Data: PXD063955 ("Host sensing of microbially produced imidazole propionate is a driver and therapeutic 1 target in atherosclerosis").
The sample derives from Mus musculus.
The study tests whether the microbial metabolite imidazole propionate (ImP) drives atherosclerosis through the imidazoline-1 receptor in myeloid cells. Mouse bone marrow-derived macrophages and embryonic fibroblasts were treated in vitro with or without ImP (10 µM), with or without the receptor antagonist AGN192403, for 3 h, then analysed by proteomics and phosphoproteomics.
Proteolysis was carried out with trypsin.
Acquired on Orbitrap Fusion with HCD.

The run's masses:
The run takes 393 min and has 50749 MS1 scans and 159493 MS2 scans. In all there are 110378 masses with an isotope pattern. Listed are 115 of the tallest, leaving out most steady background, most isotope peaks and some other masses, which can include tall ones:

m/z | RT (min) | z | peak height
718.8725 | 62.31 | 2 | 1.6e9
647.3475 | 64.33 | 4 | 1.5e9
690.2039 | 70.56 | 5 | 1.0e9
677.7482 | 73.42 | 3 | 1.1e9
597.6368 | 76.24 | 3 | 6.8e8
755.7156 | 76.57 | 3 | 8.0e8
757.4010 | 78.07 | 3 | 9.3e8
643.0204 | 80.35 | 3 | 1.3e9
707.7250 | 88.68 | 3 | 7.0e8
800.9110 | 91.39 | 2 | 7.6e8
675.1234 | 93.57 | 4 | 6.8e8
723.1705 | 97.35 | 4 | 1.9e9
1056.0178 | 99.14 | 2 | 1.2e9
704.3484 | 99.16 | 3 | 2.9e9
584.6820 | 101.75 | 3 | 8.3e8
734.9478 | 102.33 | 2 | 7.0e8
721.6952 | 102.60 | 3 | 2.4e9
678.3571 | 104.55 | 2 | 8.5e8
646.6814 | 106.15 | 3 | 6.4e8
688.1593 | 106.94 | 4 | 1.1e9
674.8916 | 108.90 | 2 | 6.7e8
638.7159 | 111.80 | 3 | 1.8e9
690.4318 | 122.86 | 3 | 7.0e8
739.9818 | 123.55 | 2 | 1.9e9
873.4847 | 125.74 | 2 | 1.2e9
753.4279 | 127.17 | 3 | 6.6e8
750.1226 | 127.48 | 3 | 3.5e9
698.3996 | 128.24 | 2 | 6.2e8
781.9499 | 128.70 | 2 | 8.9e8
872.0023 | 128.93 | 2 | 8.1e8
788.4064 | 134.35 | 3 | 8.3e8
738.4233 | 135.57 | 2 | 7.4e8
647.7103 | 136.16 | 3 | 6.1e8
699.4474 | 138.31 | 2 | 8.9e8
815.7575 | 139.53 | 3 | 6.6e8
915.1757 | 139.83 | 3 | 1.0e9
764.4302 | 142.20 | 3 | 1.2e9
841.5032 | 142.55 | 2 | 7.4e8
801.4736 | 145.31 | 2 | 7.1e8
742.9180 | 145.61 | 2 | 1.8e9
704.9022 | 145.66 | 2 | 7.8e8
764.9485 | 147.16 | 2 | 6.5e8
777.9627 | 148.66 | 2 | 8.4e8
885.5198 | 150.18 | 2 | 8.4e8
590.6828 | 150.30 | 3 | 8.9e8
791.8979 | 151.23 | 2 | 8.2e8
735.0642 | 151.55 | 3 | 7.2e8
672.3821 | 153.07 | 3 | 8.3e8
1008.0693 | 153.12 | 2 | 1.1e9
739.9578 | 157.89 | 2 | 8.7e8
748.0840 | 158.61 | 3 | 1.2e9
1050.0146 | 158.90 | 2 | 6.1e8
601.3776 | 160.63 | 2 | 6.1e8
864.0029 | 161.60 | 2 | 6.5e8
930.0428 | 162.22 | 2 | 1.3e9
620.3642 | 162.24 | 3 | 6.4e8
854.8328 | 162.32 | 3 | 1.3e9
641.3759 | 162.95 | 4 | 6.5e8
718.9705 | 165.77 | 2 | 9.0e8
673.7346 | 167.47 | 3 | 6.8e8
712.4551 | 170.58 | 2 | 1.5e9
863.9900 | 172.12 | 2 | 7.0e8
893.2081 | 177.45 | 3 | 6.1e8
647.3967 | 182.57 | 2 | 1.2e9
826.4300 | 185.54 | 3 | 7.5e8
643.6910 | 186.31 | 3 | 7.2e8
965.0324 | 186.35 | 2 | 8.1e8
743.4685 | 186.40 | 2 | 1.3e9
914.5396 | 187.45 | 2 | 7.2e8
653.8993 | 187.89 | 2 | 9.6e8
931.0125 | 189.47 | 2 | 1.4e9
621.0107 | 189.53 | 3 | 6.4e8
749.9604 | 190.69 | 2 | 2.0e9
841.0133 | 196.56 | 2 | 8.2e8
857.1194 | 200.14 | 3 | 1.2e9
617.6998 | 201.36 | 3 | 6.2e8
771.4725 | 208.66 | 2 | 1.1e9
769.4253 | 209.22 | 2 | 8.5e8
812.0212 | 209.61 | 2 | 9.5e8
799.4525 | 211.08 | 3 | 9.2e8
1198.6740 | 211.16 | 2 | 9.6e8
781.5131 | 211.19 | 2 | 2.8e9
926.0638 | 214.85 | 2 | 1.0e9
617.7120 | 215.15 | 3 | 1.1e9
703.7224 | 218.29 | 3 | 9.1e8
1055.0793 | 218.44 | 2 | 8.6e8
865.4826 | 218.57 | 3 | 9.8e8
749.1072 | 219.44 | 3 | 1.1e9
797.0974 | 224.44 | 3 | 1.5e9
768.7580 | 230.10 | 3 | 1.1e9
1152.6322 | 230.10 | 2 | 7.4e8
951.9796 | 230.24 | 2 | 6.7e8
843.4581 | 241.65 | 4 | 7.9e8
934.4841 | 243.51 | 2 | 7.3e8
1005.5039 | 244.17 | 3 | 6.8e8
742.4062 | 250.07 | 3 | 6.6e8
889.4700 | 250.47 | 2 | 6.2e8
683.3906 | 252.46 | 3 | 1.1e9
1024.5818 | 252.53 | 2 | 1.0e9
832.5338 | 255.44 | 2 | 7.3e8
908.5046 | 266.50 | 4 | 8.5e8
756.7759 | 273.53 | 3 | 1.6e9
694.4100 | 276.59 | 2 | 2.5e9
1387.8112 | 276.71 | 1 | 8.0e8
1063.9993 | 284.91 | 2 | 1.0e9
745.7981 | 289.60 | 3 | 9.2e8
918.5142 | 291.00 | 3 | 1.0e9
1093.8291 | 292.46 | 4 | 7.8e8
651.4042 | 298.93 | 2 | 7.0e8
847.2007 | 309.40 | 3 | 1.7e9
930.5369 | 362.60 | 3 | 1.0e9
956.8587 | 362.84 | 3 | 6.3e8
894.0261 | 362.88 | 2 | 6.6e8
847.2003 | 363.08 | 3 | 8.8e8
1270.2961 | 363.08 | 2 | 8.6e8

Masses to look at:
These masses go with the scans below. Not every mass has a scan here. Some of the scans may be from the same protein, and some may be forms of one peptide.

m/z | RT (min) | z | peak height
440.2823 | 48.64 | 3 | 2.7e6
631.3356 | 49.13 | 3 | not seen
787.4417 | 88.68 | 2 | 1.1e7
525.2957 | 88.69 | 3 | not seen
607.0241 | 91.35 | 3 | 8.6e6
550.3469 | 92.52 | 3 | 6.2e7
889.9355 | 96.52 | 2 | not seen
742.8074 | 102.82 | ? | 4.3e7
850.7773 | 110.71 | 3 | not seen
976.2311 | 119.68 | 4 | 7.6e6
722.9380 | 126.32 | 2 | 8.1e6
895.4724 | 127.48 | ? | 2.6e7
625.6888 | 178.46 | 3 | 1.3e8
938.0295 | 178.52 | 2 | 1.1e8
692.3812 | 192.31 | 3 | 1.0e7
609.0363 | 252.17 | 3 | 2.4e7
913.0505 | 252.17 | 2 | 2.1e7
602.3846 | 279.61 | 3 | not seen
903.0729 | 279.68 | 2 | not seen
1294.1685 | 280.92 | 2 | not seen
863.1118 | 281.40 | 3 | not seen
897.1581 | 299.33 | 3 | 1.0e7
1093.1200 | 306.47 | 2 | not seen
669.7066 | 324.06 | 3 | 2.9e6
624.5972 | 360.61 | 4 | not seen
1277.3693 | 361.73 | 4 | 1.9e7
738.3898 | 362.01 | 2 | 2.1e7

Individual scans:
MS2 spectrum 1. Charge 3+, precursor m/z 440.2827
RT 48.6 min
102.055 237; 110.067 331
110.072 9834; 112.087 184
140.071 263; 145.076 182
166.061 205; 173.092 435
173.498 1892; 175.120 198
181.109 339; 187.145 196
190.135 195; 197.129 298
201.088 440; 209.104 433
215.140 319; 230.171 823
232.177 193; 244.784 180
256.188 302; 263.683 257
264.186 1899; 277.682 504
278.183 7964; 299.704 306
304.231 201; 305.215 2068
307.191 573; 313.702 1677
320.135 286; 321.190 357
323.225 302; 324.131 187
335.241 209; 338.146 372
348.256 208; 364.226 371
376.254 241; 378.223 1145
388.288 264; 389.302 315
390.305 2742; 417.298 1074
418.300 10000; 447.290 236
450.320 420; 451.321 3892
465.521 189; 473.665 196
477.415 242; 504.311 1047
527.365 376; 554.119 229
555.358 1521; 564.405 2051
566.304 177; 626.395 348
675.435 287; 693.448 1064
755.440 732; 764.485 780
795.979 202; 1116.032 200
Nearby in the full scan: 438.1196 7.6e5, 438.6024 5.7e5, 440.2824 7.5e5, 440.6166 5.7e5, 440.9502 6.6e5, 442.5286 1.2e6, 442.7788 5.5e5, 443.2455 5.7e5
Assignments: immonium E at 102.055, immonium R-NH3 at 112.087, a2 at 187.145, b2-H2O at 197.129, b2 at 215.140, b5²⁺ at 278.183, cleaved tag at 305.215, b6²⁺ at 313.702, b7²⁺ at 378.223, y1 at 451.321, a5 at 527.365, b5 at 555.358, y2 at 564.405, b6 at 626.395, y3-H2O at 675.435, y3 at 693.448, b7 at 755.440, y4 at 764.485
Top hit: LTARLAELK(tmtpro) (prob. 70%); else LTARLEALK(tmtpro) (prob. 5%); else another sequence or form (prob. 25%)

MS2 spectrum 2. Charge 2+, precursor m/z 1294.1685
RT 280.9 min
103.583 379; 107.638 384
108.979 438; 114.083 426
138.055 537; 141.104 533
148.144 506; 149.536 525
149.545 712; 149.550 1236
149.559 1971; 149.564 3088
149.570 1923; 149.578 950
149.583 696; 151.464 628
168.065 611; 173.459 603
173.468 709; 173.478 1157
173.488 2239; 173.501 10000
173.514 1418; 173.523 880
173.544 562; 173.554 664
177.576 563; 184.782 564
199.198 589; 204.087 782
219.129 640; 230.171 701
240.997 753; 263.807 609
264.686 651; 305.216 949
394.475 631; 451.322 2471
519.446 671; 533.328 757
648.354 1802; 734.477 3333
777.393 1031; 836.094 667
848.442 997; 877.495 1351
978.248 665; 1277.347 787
Assignments: cleaved tag at 305.216, y1 at 451.322, b2 at 533.328, b3 at 648.354, y4 at 734.477, b4 at 777.393, b5 at 848.442
Top hit: (tmtpro)-EVDEALADDLEDSFPSVK(tmtpro) (prob. 90%)

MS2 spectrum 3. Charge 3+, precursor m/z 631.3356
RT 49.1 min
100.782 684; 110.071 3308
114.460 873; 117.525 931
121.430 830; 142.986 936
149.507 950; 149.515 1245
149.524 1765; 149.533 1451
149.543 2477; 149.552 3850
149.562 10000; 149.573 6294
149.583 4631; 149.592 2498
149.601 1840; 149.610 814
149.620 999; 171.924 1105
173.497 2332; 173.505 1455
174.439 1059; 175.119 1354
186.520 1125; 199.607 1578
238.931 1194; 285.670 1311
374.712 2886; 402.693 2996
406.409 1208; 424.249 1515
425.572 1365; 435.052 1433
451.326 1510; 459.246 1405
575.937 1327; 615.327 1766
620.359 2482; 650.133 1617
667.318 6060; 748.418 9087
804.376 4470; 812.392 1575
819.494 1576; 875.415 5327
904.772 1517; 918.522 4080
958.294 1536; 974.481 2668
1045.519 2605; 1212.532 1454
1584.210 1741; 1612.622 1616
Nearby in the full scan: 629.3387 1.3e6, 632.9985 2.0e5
Assignments: immonium H at 110.071, y1 at 175.119, y7²⁺ at 402.693, b3 at 620.359, y6 at 667.318, b5 at 748.418, y7 at 804.376, y8 at 875.415, b7 at 918.522, y9 at 974.481, y10 at 1045.519
Top hit: (tmtpro)-SVEAGVAVAHGTYGNR (prob. 99%)

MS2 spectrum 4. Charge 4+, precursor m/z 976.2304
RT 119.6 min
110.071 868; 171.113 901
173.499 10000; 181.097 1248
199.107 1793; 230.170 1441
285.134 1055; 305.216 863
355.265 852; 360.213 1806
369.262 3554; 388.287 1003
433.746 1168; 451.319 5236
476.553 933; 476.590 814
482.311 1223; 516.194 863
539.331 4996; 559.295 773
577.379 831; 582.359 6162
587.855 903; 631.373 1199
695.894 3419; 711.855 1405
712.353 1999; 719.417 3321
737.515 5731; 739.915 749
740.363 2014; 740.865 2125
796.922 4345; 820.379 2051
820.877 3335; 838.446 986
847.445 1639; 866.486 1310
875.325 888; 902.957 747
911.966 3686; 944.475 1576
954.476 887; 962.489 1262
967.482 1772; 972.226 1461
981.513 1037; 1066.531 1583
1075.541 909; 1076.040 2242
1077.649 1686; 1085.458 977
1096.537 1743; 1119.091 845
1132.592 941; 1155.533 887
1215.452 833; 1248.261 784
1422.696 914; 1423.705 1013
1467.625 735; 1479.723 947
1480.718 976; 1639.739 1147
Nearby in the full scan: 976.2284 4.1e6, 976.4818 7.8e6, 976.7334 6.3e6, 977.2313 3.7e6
Assignments: immonium H at 110.071, int PT-CO at 171.113, int PT-H2O at 181.097, int PT at 199.107, int FH at 285.134, cleaved tag at 305.216, y3²⁺ at 360.213, b1²⁺ at 369.262, y4²⁺ at 433.746, y1 at 451.319, b3²⁺ at 482.311, int PSESD at 516.194, b4²⁺ at 539.331, y2 at 582.359, b5²⁺ at 587.855, b6²⁺ at 631.373, b7²⁺ at 695.894, y9²⁺ at 711.855, y9²⁺+i at 712.353, y3 at 719.417, b1 at 737.515, y10²⁺ at 740.363, y10²⁺+i at 740.865, b9²⁺ at 796.922, y11²⁺ at 820.379, y11²⁺+i at 820.877, b10-H2O²⁺ at 838.446, b10²⁺ at 847.445, y4 at 866.486, b11-H2O²⁺ at 902.957, b11²⁺ at 911.966, b12-H2O²⁺ at 967.482, y5 at 981.513, b14-H2O²⁺ at 1066.531, b14²⁺ at 1075.541, b14²⁺+i at 1076.040, b4 at 1077.649, y6 at 1096.537, y17²⁺ at 1155.533, y9 at 1422.696, y9+i at 1423.705, y10 at 1479.723, y10+i at 1480.718, y11 at 1639.739
Top hit: (tmtpro)-K(tmtpro)PENPSESDTEEPTIC(cam)GPTQDDFHMK(tmtpro) (prob. 99%)

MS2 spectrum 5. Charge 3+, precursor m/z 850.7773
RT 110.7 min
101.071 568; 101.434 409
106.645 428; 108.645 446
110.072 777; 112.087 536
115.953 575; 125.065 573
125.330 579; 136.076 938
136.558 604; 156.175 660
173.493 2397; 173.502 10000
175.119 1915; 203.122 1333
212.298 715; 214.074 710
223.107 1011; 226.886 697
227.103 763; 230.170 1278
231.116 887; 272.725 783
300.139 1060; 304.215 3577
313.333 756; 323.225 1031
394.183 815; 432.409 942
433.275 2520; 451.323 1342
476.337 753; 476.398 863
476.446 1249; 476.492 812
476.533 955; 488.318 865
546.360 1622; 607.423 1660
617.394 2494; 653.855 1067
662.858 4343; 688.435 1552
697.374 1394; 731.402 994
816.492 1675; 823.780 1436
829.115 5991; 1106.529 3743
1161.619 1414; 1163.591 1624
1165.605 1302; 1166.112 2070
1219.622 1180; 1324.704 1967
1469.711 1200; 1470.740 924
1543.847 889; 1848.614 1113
Assignments: immonium Q at 101.071, immonium R-NH3 at 112.087, y1 at 175.119, y2²⁺ at 304.215, b1 at 433.275, b2 at 546.360, y2 at 607.423, b3 at 617.394, y9-H2O²⁺ at 653.855, y9²⁺ at 662.858, b4 at 688.435, b5 at 816.492, precursor-CH4SO³⁺ at 829.115, b8-CH4SO at 1161.619, y9 at 1324.704
Top hit: (tmtpro)-QLAAQFM(ox)N(deam)GSLSEEDK(tmtpro)R at M+1 (prob. 90%)

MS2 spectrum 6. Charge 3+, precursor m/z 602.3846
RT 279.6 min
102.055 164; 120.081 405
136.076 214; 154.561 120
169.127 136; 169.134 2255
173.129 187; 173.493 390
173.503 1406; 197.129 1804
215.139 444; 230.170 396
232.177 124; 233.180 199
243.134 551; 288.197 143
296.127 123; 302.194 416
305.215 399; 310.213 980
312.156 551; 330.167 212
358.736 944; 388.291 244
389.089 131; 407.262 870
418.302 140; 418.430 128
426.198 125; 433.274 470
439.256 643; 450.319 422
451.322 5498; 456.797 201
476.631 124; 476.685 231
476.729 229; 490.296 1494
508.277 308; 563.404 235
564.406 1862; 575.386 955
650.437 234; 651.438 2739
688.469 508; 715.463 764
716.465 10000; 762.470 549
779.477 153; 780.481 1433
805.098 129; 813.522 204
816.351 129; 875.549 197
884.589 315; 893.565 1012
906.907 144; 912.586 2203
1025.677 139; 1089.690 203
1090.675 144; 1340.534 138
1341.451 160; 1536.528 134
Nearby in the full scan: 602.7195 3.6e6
Assignments: immonium E at 102.055, int PV-CO at 169.134, int PV at 197.129, int LE-CO at 215.139, int LE at 243.134, cleaved tag at 305.215, int LPV at 310.213, int LES-H2O at 312.156, int LES at 330.167, b1 at 433.274, int PVLE at 439.256, y1 at 451.322, b2 at 490.296, y2 at 564.406, a3 at 575.386, y3 at 651.438, a4 at 688.469, b4 at 716.465, y4-H2O at 762.470, y4 at 780.481, b5 at 813.522, y5-H2O at 875.549, a6 at 884.589, y5 at 893.565, b6 at 912.586, b7 at 1025.677, y7 at 1089.690
Top hit: (tmtpro)-QGLLPVLESLK(tmtpro) (prob. 99%)

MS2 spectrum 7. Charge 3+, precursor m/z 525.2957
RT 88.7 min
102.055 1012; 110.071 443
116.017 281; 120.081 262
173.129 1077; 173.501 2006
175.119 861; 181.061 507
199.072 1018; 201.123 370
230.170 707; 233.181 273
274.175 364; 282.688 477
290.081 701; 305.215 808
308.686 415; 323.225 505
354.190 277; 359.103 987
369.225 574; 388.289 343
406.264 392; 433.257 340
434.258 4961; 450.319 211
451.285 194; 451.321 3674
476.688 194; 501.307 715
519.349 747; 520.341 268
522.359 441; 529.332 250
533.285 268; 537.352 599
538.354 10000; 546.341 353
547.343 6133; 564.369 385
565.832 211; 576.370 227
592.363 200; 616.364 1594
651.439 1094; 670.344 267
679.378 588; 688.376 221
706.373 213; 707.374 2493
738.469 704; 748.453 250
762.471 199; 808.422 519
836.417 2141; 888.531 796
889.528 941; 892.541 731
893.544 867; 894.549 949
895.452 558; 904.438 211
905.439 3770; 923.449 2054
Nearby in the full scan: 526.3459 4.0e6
Assignments: immonium E at 102.055, int SI-CO at 173.129, int SI at 201.123, int C(cam)E at 290.081, cleaved tag at 305.215, a1 at 406.264, b1 at 434.258, y1 at 451.321, a2 at 519.349, y2-H2O at 520.341, b2-H2O at 529.332, y2 at 538.354, b2 at 547.343, y3 at 651.439, a3 at 679.378, b3 at 707.374, y4 at 738.469, a4 at 808.422, b4 at 836.417, a5 at 895.452, b5-H2O at 905.439, b5 at 923.449
Top hit: (tmtpro)-EIC(cam)ESISK(tmtpro) (prob. 99%)

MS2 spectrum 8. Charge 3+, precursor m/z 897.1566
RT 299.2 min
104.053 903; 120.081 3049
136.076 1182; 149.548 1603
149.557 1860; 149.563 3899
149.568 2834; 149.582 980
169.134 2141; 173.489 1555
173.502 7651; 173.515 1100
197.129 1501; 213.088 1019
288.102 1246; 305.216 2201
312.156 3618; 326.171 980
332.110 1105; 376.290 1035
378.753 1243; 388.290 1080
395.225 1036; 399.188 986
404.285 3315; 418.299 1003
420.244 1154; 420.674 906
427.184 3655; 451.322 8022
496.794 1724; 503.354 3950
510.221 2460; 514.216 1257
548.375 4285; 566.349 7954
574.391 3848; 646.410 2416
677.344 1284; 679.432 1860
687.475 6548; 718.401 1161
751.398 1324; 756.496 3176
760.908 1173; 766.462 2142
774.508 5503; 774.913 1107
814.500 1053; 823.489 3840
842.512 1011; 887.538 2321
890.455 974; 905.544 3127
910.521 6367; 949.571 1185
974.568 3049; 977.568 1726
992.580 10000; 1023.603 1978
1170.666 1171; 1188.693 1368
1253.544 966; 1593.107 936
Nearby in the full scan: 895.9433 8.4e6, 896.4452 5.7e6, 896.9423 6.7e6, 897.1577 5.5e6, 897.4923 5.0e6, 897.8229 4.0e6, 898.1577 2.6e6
Assignments: immonium M at 104.053, immonium F at 120.081, int PV-CO at 169.134, int PV at 197.129, cleaved tag at 305.216, int PVD at 312.156, int DDT at 332.110, a1 at 376.290, int SPVD at 399.188, b1 at 404.285, int PVDD at 427.184, y1 at 451.322, b2 at 503.354, y2 at 566.349, b3 at 574.391, y3 at 679.432, b4 at 687.475, y11²⁺ at 751.398, b5-H2O at 756.496, y4 at 766.462, b5 at 774.508, y5 at 823.489, b6-H2O at 887.538, b6 at 905.544, y6 at 910.521, b7-H2O at 974.568, b7 at 992.580, y7 at 1023.603, y8 at 1170.666, b9 at 1188.693
Top hit: (tmtpro)-VVALSMSPVDDTFISGSLDK(tmtpro) (prob. 99%)

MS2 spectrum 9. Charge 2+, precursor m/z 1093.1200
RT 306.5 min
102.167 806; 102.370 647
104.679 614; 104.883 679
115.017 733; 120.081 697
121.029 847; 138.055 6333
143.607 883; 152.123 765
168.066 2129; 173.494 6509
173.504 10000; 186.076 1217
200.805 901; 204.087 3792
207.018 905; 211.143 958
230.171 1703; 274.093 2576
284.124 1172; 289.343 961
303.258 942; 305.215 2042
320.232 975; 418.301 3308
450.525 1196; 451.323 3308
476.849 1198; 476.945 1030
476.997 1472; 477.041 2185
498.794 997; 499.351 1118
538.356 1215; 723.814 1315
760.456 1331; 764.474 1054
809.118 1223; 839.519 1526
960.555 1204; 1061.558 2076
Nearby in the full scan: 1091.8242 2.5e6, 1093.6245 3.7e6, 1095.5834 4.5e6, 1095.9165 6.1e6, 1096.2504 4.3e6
Assignments: cleaved tag at 305.215, b1 at 418.301, y1 at 451.323, y2 at 538.356, b4 at 760.456, y5 at 839.519, b6 at 1061.558
Top hit: (tmtpro)-LLDNWDTLASTLSK(tmtpro) (prob. 90%)

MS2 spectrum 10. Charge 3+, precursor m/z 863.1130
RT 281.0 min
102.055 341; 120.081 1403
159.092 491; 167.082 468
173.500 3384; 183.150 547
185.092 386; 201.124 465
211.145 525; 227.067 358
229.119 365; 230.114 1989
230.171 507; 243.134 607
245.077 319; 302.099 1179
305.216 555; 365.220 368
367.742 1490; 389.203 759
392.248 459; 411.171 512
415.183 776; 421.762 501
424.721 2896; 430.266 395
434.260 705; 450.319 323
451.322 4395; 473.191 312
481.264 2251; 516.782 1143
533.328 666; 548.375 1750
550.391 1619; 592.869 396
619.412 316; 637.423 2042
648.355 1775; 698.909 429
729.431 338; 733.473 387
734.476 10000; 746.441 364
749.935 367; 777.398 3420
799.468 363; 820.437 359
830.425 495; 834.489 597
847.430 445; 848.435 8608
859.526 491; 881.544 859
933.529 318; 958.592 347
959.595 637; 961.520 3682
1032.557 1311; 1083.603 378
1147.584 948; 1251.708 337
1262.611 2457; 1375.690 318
Same neutral mass as scan 2, at another charge and at about the same time. The peaks in common include scan 2's b2, b3, b4, b5, y1 and y4.
Assignments: immonium E at 102.055, immonium F at 120.081, int PS-H2O at 167.082, int PS at 185.092, int DL-CO at 201.124, int DE-H2O at 227.067, int DL at 229.119, int LE at 243.134, int DE at 245.077, int ADD at 302.099, cleaved tag at 305.216, y4²⁺ at 367.742, int VDEA at 415.183, b1 at 434.260, y1 at 451.322, int DDLE at 473.191, b2 at 533.328, y2 at 550.391, y3-H2O at 619.412, y3 at 637.423, b3 at 648.355, y4 at 734.476, b4 at 777.398, a5 at 820.437, b5-H2O at 830.425, b5 at 848.435, y5 at 881.544, a6 at 933.529, b6 at 961.520, b7 at 1032.557, y7 at 1083.603, b8 at 1147.584, b9 at 1262.611, b10 at 1375.690
Top hit: (tmtpro)-EVDEALADDLEDSFPSVK(tmtpro) (prob. 99%)

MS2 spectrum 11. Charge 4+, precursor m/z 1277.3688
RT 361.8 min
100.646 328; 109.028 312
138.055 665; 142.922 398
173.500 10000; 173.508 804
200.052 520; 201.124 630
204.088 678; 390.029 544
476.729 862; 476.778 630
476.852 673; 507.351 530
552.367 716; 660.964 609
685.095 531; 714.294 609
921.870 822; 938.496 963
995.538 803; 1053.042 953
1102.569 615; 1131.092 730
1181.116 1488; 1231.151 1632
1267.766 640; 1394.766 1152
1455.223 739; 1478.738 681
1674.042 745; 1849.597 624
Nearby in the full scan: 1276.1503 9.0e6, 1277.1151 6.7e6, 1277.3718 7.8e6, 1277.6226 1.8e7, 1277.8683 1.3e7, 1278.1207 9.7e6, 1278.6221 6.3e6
Assignments: -
Top hit: unknown

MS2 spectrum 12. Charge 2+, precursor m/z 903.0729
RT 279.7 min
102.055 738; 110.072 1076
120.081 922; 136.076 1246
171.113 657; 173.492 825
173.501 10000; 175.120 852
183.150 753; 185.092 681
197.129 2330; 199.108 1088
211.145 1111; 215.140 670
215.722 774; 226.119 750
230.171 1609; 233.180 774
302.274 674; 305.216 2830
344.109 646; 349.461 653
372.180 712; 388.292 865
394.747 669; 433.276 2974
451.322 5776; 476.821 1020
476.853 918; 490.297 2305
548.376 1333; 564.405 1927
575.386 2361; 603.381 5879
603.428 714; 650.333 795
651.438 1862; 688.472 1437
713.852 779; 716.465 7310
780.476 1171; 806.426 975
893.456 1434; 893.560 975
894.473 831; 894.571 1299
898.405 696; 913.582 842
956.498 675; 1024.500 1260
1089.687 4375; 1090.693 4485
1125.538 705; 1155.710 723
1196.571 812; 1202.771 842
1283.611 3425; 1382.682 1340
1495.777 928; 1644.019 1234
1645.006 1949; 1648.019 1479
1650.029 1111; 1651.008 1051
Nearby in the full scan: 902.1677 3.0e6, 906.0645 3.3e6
Same neutral mass as scan 6, in a different charge state and at about the same time. The peaks in common include scan 6's b2, b4, y1, y2, y3, y4, y5 and y7.
Assignments: immonium E at 102.055, cleaved tag at 305.216, b1 at 433.276, y1 at 451.322, b2 at 490.297, y2 at 564.405, a3 at 575.386, b3 at 603.381, y3 at 651.438, a4 at 688.472, b4 at 716.465, y4 at 780.476, y5 at 893.560, precursor-NH3²⁺ at 894.571, y7 at 1089.687, y7+i at 1090.693, y8 at 1202.771
Top hit: (tmtpro)-QGLLPVLESLK(tmtpro) (prob. 99%)

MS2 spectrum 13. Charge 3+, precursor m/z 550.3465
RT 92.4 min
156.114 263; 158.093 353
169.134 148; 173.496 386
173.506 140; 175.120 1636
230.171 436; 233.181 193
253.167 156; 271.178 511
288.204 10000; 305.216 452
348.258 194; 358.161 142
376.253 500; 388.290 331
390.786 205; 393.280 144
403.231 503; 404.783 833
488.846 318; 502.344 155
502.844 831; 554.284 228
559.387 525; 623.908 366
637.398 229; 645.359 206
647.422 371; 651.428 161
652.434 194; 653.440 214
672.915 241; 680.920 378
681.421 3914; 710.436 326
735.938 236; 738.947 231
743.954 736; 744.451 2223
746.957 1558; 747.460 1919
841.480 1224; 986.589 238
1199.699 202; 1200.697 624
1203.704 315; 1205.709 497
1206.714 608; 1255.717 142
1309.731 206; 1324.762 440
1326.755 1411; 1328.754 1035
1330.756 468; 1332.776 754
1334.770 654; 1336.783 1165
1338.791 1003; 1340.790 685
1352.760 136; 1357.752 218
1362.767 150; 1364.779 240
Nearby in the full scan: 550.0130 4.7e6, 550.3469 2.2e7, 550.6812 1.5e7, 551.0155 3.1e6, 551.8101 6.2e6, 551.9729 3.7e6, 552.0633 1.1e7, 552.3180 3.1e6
Assignments: y1-NH3 at 158.093, y1 at 175.120, y2-NH3 at 271.178, y2 at 288.204, cleaved tag at 305.216, a1 at 348.258, int LED at 358.161, b1 at 376.253, y3 at 403.231, b2²⁺ at 404.783, b4²⁺ at 502.844, int PVLED at 554.284, b5²⁺ at 559.387, b6²⁺ at 623.908, y8²⁺ at 637.398, y5 at 645.359, b7-NH3²⁺ at 672.915, b7²⁺ at 681.421, y7 at 841.480
Top hit: (tmtpro)-AK(tmtpro)PVLEDLR (prob. 99%)

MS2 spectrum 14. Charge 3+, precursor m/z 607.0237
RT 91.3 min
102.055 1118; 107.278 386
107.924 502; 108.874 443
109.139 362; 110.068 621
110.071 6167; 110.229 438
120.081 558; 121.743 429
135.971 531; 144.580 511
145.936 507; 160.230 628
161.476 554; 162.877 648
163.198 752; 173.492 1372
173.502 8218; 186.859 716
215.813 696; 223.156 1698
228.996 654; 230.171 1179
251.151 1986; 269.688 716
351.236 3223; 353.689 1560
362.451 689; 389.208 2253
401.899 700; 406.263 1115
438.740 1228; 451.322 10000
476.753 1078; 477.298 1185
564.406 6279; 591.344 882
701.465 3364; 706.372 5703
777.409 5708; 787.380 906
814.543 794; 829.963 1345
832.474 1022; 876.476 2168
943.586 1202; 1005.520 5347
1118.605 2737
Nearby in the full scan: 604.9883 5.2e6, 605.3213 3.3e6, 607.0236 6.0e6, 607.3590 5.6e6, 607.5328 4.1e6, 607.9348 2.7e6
Assignments: immonium E at 102.055, immonium H at 110.071, int LH-CO at 223.156, int LH at 251.151, y3²⁺ at 351.236, b1 at 406.263, y1 at 451.322, b2 at 477.298, y2 at 564.406, b3 at 591.344, y3 at 701.465, b4 at 706.372, b5 at 777.409, y4 at 814.543, b6 at 876.476, y5 at 943.586, b7 at 1005.520, b8 at 1118.605
Top hit: (tmtpro)-TANDAVELHIK(tmtpro) (prob. 99%)

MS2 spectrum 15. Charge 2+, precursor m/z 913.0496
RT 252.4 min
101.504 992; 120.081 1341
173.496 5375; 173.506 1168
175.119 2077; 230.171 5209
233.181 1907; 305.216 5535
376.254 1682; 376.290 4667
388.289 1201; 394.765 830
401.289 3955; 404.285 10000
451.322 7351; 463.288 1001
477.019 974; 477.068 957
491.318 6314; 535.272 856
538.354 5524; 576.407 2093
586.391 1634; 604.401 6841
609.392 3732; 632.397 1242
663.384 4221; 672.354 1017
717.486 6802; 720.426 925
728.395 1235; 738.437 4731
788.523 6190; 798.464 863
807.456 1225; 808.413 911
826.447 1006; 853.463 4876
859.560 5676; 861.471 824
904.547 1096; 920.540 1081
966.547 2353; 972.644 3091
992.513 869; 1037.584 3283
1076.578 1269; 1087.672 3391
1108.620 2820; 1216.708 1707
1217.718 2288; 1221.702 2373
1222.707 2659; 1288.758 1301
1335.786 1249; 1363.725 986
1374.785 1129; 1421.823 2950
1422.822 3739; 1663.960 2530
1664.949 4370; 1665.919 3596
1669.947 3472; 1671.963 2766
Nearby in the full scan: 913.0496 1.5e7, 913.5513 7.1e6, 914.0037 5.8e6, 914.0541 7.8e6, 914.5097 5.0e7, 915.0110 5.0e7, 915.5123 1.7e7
Assignments: cleaved tag at 305.216, a1 at 376.290, b1 at 404.285, y1 at 451.322, b2 at 491.318, y2 at 538.354, a3 at 576.407, b3-H2O at 586.391, b3 at 604.401, y3 at 609.392, b4 at 717.486, y4-H2O at 720.426, y4 at 738.437, b5 at 788.523, y5 at 853.463, b6 at 859.560, precursor-NH3²⁺ at 904.547, y6 at 966.547, b7 at 972.644, y7 at 1037.584, b8 at 1087.672, y8 at 1108.620, b9 at 1216.708, b9+i at 1217.718, y9 at 1221.702, y9+i at 1222.707, b11 at 1374.785, y11 at 1421.823, y11+i at 1422.822
Top hit: (tmtpro)-VSILAAIDEASK(tmtpro) (prob. 99%)
Probably mixed in: (tmtpro)-ASSSLGLQDFDLLR (2+, m/z 913.50): y1 at 175.119, y3 at 401.289, b2 at 463.288, y5 at 663.384, b6 at 807.456, b7 at 920.540, y9 at 1076.578, y12 at 1363.725

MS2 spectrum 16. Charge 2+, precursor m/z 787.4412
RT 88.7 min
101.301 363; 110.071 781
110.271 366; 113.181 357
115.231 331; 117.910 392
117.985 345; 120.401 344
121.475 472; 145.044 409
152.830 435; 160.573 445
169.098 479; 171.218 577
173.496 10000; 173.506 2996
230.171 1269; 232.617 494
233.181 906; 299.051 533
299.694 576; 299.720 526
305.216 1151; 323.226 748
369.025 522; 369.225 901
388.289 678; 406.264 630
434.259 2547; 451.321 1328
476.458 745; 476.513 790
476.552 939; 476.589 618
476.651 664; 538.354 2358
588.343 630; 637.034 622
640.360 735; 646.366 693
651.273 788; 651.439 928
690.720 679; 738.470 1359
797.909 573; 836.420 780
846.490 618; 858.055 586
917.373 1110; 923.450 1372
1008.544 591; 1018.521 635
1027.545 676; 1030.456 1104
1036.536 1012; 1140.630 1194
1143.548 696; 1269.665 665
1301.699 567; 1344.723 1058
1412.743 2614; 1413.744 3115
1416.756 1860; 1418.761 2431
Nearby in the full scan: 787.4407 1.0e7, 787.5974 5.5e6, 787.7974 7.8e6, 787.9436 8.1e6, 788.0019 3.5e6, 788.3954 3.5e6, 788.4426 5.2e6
The same neutral mass as scan 7, in a different charge state and at about the same time. Recurring here: that scan's b1, b4, b5, y1, y2, y3 and y4.
Assignments: cleaved tag at 305.216, a1 at 406.264, b1 at 434.259, y1 at 451.321, y2 at 538.354, y3 at 651.439, y4 at 738.470, b4 at 836.420, b5 at 923.450, a6 at 1008.544, b6-H2O at 1018.521, y6 at 1027.545, b6 at 1036.536, y7 at 1140.630
Top hit: (tmtpro)-EIC(cam)ESISK(tmtpro) (prob. 99%)

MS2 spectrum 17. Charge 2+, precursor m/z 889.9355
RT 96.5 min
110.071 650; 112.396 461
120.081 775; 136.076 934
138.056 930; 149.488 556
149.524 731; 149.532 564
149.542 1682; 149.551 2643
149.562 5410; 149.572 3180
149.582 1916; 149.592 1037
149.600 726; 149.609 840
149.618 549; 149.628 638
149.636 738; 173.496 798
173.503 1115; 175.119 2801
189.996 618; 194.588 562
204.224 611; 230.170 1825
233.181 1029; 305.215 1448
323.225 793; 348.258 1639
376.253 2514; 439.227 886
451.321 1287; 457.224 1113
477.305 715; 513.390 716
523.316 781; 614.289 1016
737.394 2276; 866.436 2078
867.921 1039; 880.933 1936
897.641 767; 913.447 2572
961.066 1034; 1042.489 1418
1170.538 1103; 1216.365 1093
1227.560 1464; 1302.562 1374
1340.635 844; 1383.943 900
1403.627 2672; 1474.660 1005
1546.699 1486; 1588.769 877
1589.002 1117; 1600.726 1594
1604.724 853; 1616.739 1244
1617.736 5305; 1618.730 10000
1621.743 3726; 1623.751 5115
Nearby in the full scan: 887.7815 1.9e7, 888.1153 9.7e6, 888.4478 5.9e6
Assignments: immonium F at 120.081, immonium Y at 136.076, y1 at 175.119, cleaved tag at 305.215, a1 at 348.258, b1 at 376.253, y3 at 439.227, b2 at 477.305, y6 at 737.394, y7 at 866.436, precursor-H2O²⁺ at 880.933, b5 at 913.447, b6 at 1042.489, b7 at 1170.538, b8 at 1227.560, y10 at 1302.562, b9 at 1340.635, y11 at 1403.627
Top hit: (tmtpro)-ATC(cam)FEEQGITYR (prob. 99%)

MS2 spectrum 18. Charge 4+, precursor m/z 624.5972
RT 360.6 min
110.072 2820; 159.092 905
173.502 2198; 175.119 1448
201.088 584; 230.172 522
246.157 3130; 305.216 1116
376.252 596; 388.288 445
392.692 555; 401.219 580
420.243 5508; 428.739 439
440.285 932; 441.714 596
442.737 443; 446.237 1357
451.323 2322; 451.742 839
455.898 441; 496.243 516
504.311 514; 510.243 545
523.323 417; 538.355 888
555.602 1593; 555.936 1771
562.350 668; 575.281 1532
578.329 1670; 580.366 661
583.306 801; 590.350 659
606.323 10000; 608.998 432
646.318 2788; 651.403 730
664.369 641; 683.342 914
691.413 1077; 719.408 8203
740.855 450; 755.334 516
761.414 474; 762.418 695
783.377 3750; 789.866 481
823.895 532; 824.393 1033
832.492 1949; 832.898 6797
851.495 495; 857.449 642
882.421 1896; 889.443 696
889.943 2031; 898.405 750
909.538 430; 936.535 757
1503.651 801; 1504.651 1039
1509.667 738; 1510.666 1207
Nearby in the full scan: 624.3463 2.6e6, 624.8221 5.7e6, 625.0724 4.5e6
Assignments: immonium H at 110.072, y1 at 175.119, y2 at 246.157, cleaved tag at 305.216, b1 at 376.252
Top hit: (tmtpro)-ADGGRVAQARALLQQC(cam)LHAR (prob. 75%); else (tmtpro)-AQEQLATALQNLEEAEK(tmtpro) at M+1 (prob. 15%)

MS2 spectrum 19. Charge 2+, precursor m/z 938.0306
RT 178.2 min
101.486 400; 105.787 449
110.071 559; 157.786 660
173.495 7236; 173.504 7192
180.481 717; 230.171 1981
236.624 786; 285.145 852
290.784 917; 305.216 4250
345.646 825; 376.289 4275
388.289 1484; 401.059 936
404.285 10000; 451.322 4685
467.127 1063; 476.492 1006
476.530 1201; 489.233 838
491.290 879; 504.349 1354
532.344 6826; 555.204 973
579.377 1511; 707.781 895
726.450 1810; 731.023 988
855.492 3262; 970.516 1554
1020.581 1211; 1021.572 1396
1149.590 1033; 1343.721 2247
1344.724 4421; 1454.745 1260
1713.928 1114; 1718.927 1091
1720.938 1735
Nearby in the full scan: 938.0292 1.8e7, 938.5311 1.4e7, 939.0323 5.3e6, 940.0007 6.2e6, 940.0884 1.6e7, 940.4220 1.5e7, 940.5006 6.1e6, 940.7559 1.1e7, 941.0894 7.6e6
Assignments: cleaved tag at 305.216, a1 at 376.289, b1 at 404.285, y1 at 451.322, int PYLD at 489.233, a2 at 504.349, b2 at 532.344, y2 at 579.377, y3 at 726.450, y4 at 855.492, y5 at 970.516, b6 at 1020.581, y8 at 1343.721, y9-NH3 at 1454.745
Top hit: (tmtpro)-VQPYLDEFQK(tmtpro) (prob. 99%)

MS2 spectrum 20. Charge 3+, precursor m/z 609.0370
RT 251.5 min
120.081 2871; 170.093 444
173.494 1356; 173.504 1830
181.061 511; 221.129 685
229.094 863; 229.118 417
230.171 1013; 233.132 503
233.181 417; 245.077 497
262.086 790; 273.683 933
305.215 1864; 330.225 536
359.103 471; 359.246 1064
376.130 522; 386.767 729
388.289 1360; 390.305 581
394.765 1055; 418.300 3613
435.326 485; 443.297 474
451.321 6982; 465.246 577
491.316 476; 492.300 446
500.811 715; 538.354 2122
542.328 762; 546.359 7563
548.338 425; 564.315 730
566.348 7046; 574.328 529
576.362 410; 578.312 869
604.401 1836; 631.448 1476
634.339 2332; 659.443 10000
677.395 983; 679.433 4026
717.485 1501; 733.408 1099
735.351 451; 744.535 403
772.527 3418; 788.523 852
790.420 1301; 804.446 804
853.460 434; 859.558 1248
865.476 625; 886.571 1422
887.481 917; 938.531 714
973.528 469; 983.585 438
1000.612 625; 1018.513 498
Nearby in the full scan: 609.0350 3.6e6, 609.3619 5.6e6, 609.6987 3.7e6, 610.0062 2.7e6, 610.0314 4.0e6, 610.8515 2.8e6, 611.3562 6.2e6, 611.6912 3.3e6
Same neutral mass as scan 15, at another charge. The peaks in common include scan 15's b2, b3, b4, b5, b6, y1, y2 and y5.
Assignments: cleaved tag at 305.215, y1 at 451.321, b2 at 491.316, y2 at 538.354, b3 at 604.401, b4 at 717.485, b5 at 788.523, y5 at 853.460, b6 at 859.558
Top hit: (tmtpro)-VSILAAIDEASK(tmtpro) (prob. 99%)
Probably mixed in: (tmtpro)-IQLINNM(ox)LDK(tmtpro) (3+, m/z 609.36): b2 at 546.359, y2 at 566.348, b3 at 659.443, y3 at 679.433, b4 at 772.527, b5 at 886.571, b6 at 1000.612

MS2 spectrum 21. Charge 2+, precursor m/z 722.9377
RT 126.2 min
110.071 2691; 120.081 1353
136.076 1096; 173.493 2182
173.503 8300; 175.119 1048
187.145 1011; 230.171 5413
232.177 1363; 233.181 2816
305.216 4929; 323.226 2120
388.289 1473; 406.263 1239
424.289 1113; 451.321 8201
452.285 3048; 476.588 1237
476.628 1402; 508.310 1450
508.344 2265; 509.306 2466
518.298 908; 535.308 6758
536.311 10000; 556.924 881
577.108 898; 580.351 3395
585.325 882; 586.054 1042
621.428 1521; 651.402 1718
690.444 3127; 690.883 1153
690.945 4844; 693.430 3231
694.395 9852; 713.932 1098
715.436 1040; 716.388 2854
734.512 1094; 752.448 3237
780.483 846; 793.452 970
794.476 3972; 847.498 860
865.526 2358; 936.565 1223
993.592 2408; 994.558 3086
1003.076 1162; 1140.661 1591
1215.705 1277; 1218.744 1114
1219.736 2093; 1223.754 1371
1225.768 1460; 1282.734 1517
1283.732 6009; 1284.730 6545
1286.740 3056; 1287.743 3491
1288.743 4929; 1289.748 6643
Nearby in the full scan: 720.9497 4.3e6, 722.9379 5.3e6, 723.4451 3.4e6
Assignments: immonium F at 120.081, cleaved tag at 305.216, a1 at 424.289, y1 at 451.321, b1 at 452.285, b2 at 509.306, b3 at 580.351, y3 at 651.402, b4 at 693.430, precursor-H2O²⁺ at 713.932, y4 at 752.448, b5 at 794.476, b6-H2O at 847.498, y6 at 936.565, y7 at 993.592, b7 at 994.558
Top hit: (tmtpro)-FGALTAEK(tmtpro) (prob. 99%)

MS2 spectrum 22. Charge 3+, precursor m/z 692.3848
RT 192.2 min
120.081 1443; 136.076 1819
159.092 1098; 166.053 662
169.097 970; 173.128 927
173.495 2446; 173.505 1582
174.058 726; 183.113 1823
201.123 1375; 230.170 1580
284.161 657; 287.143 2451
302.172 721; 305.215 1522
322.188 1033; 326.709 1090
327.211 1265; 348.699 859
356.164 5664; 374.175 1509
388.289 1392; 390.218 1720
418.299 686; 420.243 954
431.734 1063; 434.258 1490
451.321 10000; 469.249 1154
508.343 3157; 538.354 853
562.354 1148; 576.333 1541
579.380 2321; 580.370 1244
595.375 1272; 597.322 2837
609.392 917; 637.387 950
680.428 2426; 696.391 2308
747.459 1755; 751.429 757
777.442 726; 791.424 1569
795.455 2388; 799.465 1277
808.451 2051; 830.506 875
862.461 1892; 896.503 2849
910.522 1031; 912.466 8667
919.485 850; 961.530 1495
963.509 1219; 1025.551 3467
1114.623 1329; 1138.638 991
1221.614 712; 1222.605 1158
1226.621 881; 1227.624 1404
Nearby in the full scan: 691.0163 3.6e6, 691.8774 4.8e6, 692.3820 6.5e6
Assignments: immonium F at 120.081, cleaved tag at 305.215, b1 at 420.243, y1 at 451.321, y2 at 538.354, b3 at 576.333, y3 at 595.375, b5 at 791.424, y5 at 799.465, b6 at 862.461, b7 at 961.530, y8 at 1114.623
Top hit: (tmtpro)-DGVSQAVPAFGFGSK(tmtpro) (prob. 99%)
Probably mixed in: (tmtpro)-EYVTDLLQGNEGK(tmtpro) (3+, m/z 692.05): y2 at 508.343, b2 at 597.322, y3 at 637.387, b3 at 696.391, y4 at 751.429, y5 at 808.451, b5 at 912.466, b6 at 1025.551, b7 at 1138.638

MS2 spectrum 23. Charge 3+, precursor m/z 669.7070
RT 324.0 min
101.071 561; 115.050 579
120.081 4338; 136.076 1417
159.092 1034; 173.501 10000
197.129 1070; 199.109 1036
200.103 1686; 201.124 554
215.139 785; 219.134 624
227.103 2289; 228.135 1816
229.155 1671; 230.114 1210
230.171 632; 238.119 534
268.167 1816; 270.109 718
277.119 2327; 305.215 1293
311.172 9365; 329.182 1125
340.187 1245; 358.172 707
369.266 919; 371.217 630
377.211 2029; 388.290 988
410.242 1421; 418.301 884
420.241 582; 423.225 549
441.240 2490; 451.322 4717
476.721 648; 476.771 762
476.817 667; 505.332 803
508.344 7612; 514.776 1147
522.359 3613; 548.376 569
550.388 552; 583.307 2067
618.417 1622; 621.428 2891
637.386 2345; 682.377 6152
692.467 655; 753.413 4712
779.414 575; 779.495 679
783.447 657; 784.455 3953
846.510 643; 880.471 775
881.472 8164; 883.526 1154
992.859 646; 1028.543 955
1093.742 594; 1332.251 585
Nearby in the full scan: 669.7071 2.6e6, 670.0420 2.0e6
Assignments: immonium Q at 101.071, immonium F at 120.081, immonium Y at 136.076, int ASA at 230.114, cleaved tag at 305.215, int SALG at 329.182, b1 at 420.241, y1 at 451.322, y2 at 508.344, b2 at 583.307, y3 at 621.428, b3 at 682.377, y4 at 692.467, b4 at 753.413, y5 at 779.495, b5 at 881.472, b6 at 1028.543
Top hit: (tmtpro)-DYVAQFEASALGK(tmtpro) (prob. 99%)

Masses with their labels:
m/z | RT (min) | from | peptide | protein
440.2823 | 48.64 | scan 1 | LTARLAELK(tmtpro) (uncertain) | -
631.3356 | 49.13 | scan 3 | (tmtpro)-SVEAGVAVAHGTYGNR | Dtd2
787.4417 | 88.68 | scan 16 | (tmtpro)-EIC(cam)ESISK(tmtpro) | Saal1
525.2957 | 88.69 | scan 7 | (tmtpro)-EIC(cam)ESISK(tmtpro) | Saal1
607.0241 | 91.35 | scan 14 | (tmtpro)-TANDAVELHIK(tmtpro) | Ptgfrn
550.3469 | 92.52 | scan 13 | (tmtpro)-AK(tmtpro)PVLEDLR | APOA1 of Bos taurus, a contaminant
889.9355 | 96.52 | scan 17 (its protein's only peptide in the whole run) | (tmtpro)-ATC(cam)FEEQGITYR | Plat (rests on one peptide)
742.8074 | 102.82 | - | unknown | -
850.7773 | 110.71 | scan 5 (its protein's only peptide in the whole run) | (tmtpro)-QLAAQFM(ox)N(deam)GSLSEEDK(tmtpro)R at M+1 | Bid (rests on one peptide)
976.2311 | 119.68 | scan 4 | (tmtpro)-K(tmtpro)PENPSESDTEEPTIC(cam)GPTQDDFHMK(tmtpro) | Saal1
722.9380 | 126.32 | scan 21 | (tmtpro)-FGALTAEK(tmtpro) | Lypla2
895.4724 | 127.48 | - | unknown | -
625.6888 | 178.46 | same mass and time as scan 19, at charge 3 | (tmtpro)-VQPYLDEFQK(tmtpro) | APOA1 of Bos taurus, a contaminant
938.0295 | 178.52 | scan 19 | (tmtpro)-VQPYLDEFQK(tmtpro) | APOA1 of Bos taurus, a contaminant
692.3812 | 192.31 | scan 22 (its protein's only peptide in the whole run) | (tmtpro)-DGVSQAVPAFGFGSK(tmtpro) | Nup42 (rests on one peptide)
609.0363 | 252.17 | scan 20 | (tmtpro)-VSILAAIDEASK(tmtpro) | APOA1 of Bos taurus, a contaminant
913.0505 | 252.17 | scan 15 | (tmtpro)-VSILAAIDEASK(tmtpro) | APOA1 of Bos taurus, a contaminant
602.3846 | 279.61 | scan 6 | (tmtpro)-QGLLPVLESLK(tmtpro) | APOA1 of Bos taurus, a contaminant
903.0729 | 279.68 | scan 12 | (tmtpro)-QGLLPVLESLK(tmtpro) | APOA1 of Bos taurus, a contaminant
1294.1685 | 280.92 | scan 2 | (tmtpro)-EVDEALADDLEDSFPSVK(tmtpro) | Saal1
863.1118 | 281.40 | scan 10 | (tmtpro)-EVDEALADDLEDSFPSVK(tmtpro) | Saal1
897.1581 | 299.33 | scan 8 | (tmtpro)-VVALSMSPVDDTFISGSLDK(tmtpro) | Wdr82
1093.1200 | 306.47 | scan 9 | (tmtpro)-LLDNWDTLASTLSK(tmtpro) | APOA1 of Bos taurus, a contaminant
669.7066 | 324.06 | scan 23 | (tmtpro)-DYVAQFEASALGK(tmtpro) | APOA1 of Bos taurus, a contaminant
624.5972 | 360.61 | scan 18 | (tmtpro)-ADGGRVAQARALLQQC(cam)LHAR (uncertain) | Dtd2, if the peptide is right
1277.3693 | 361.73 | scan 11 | unknown | -
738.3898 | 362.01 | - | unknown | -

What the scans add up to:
- Scans 2, 4, 7, 10 and 16: 3 peptides of Protein SAAL1 (Saal1, Q9D2C2). These scans cover residues 126-133, 369-394 and 454-471 of its 474 residues.
- Scans 6, 9, 12, 13, 15, 19, 20 and 23: 6 peptides of Apolipoprotein A-I (APOA1, P15497, Bos taurus), a common contaminant. These scans cover residues 51-63, 69-82, 120-129 and 229-260 of its 265 residues.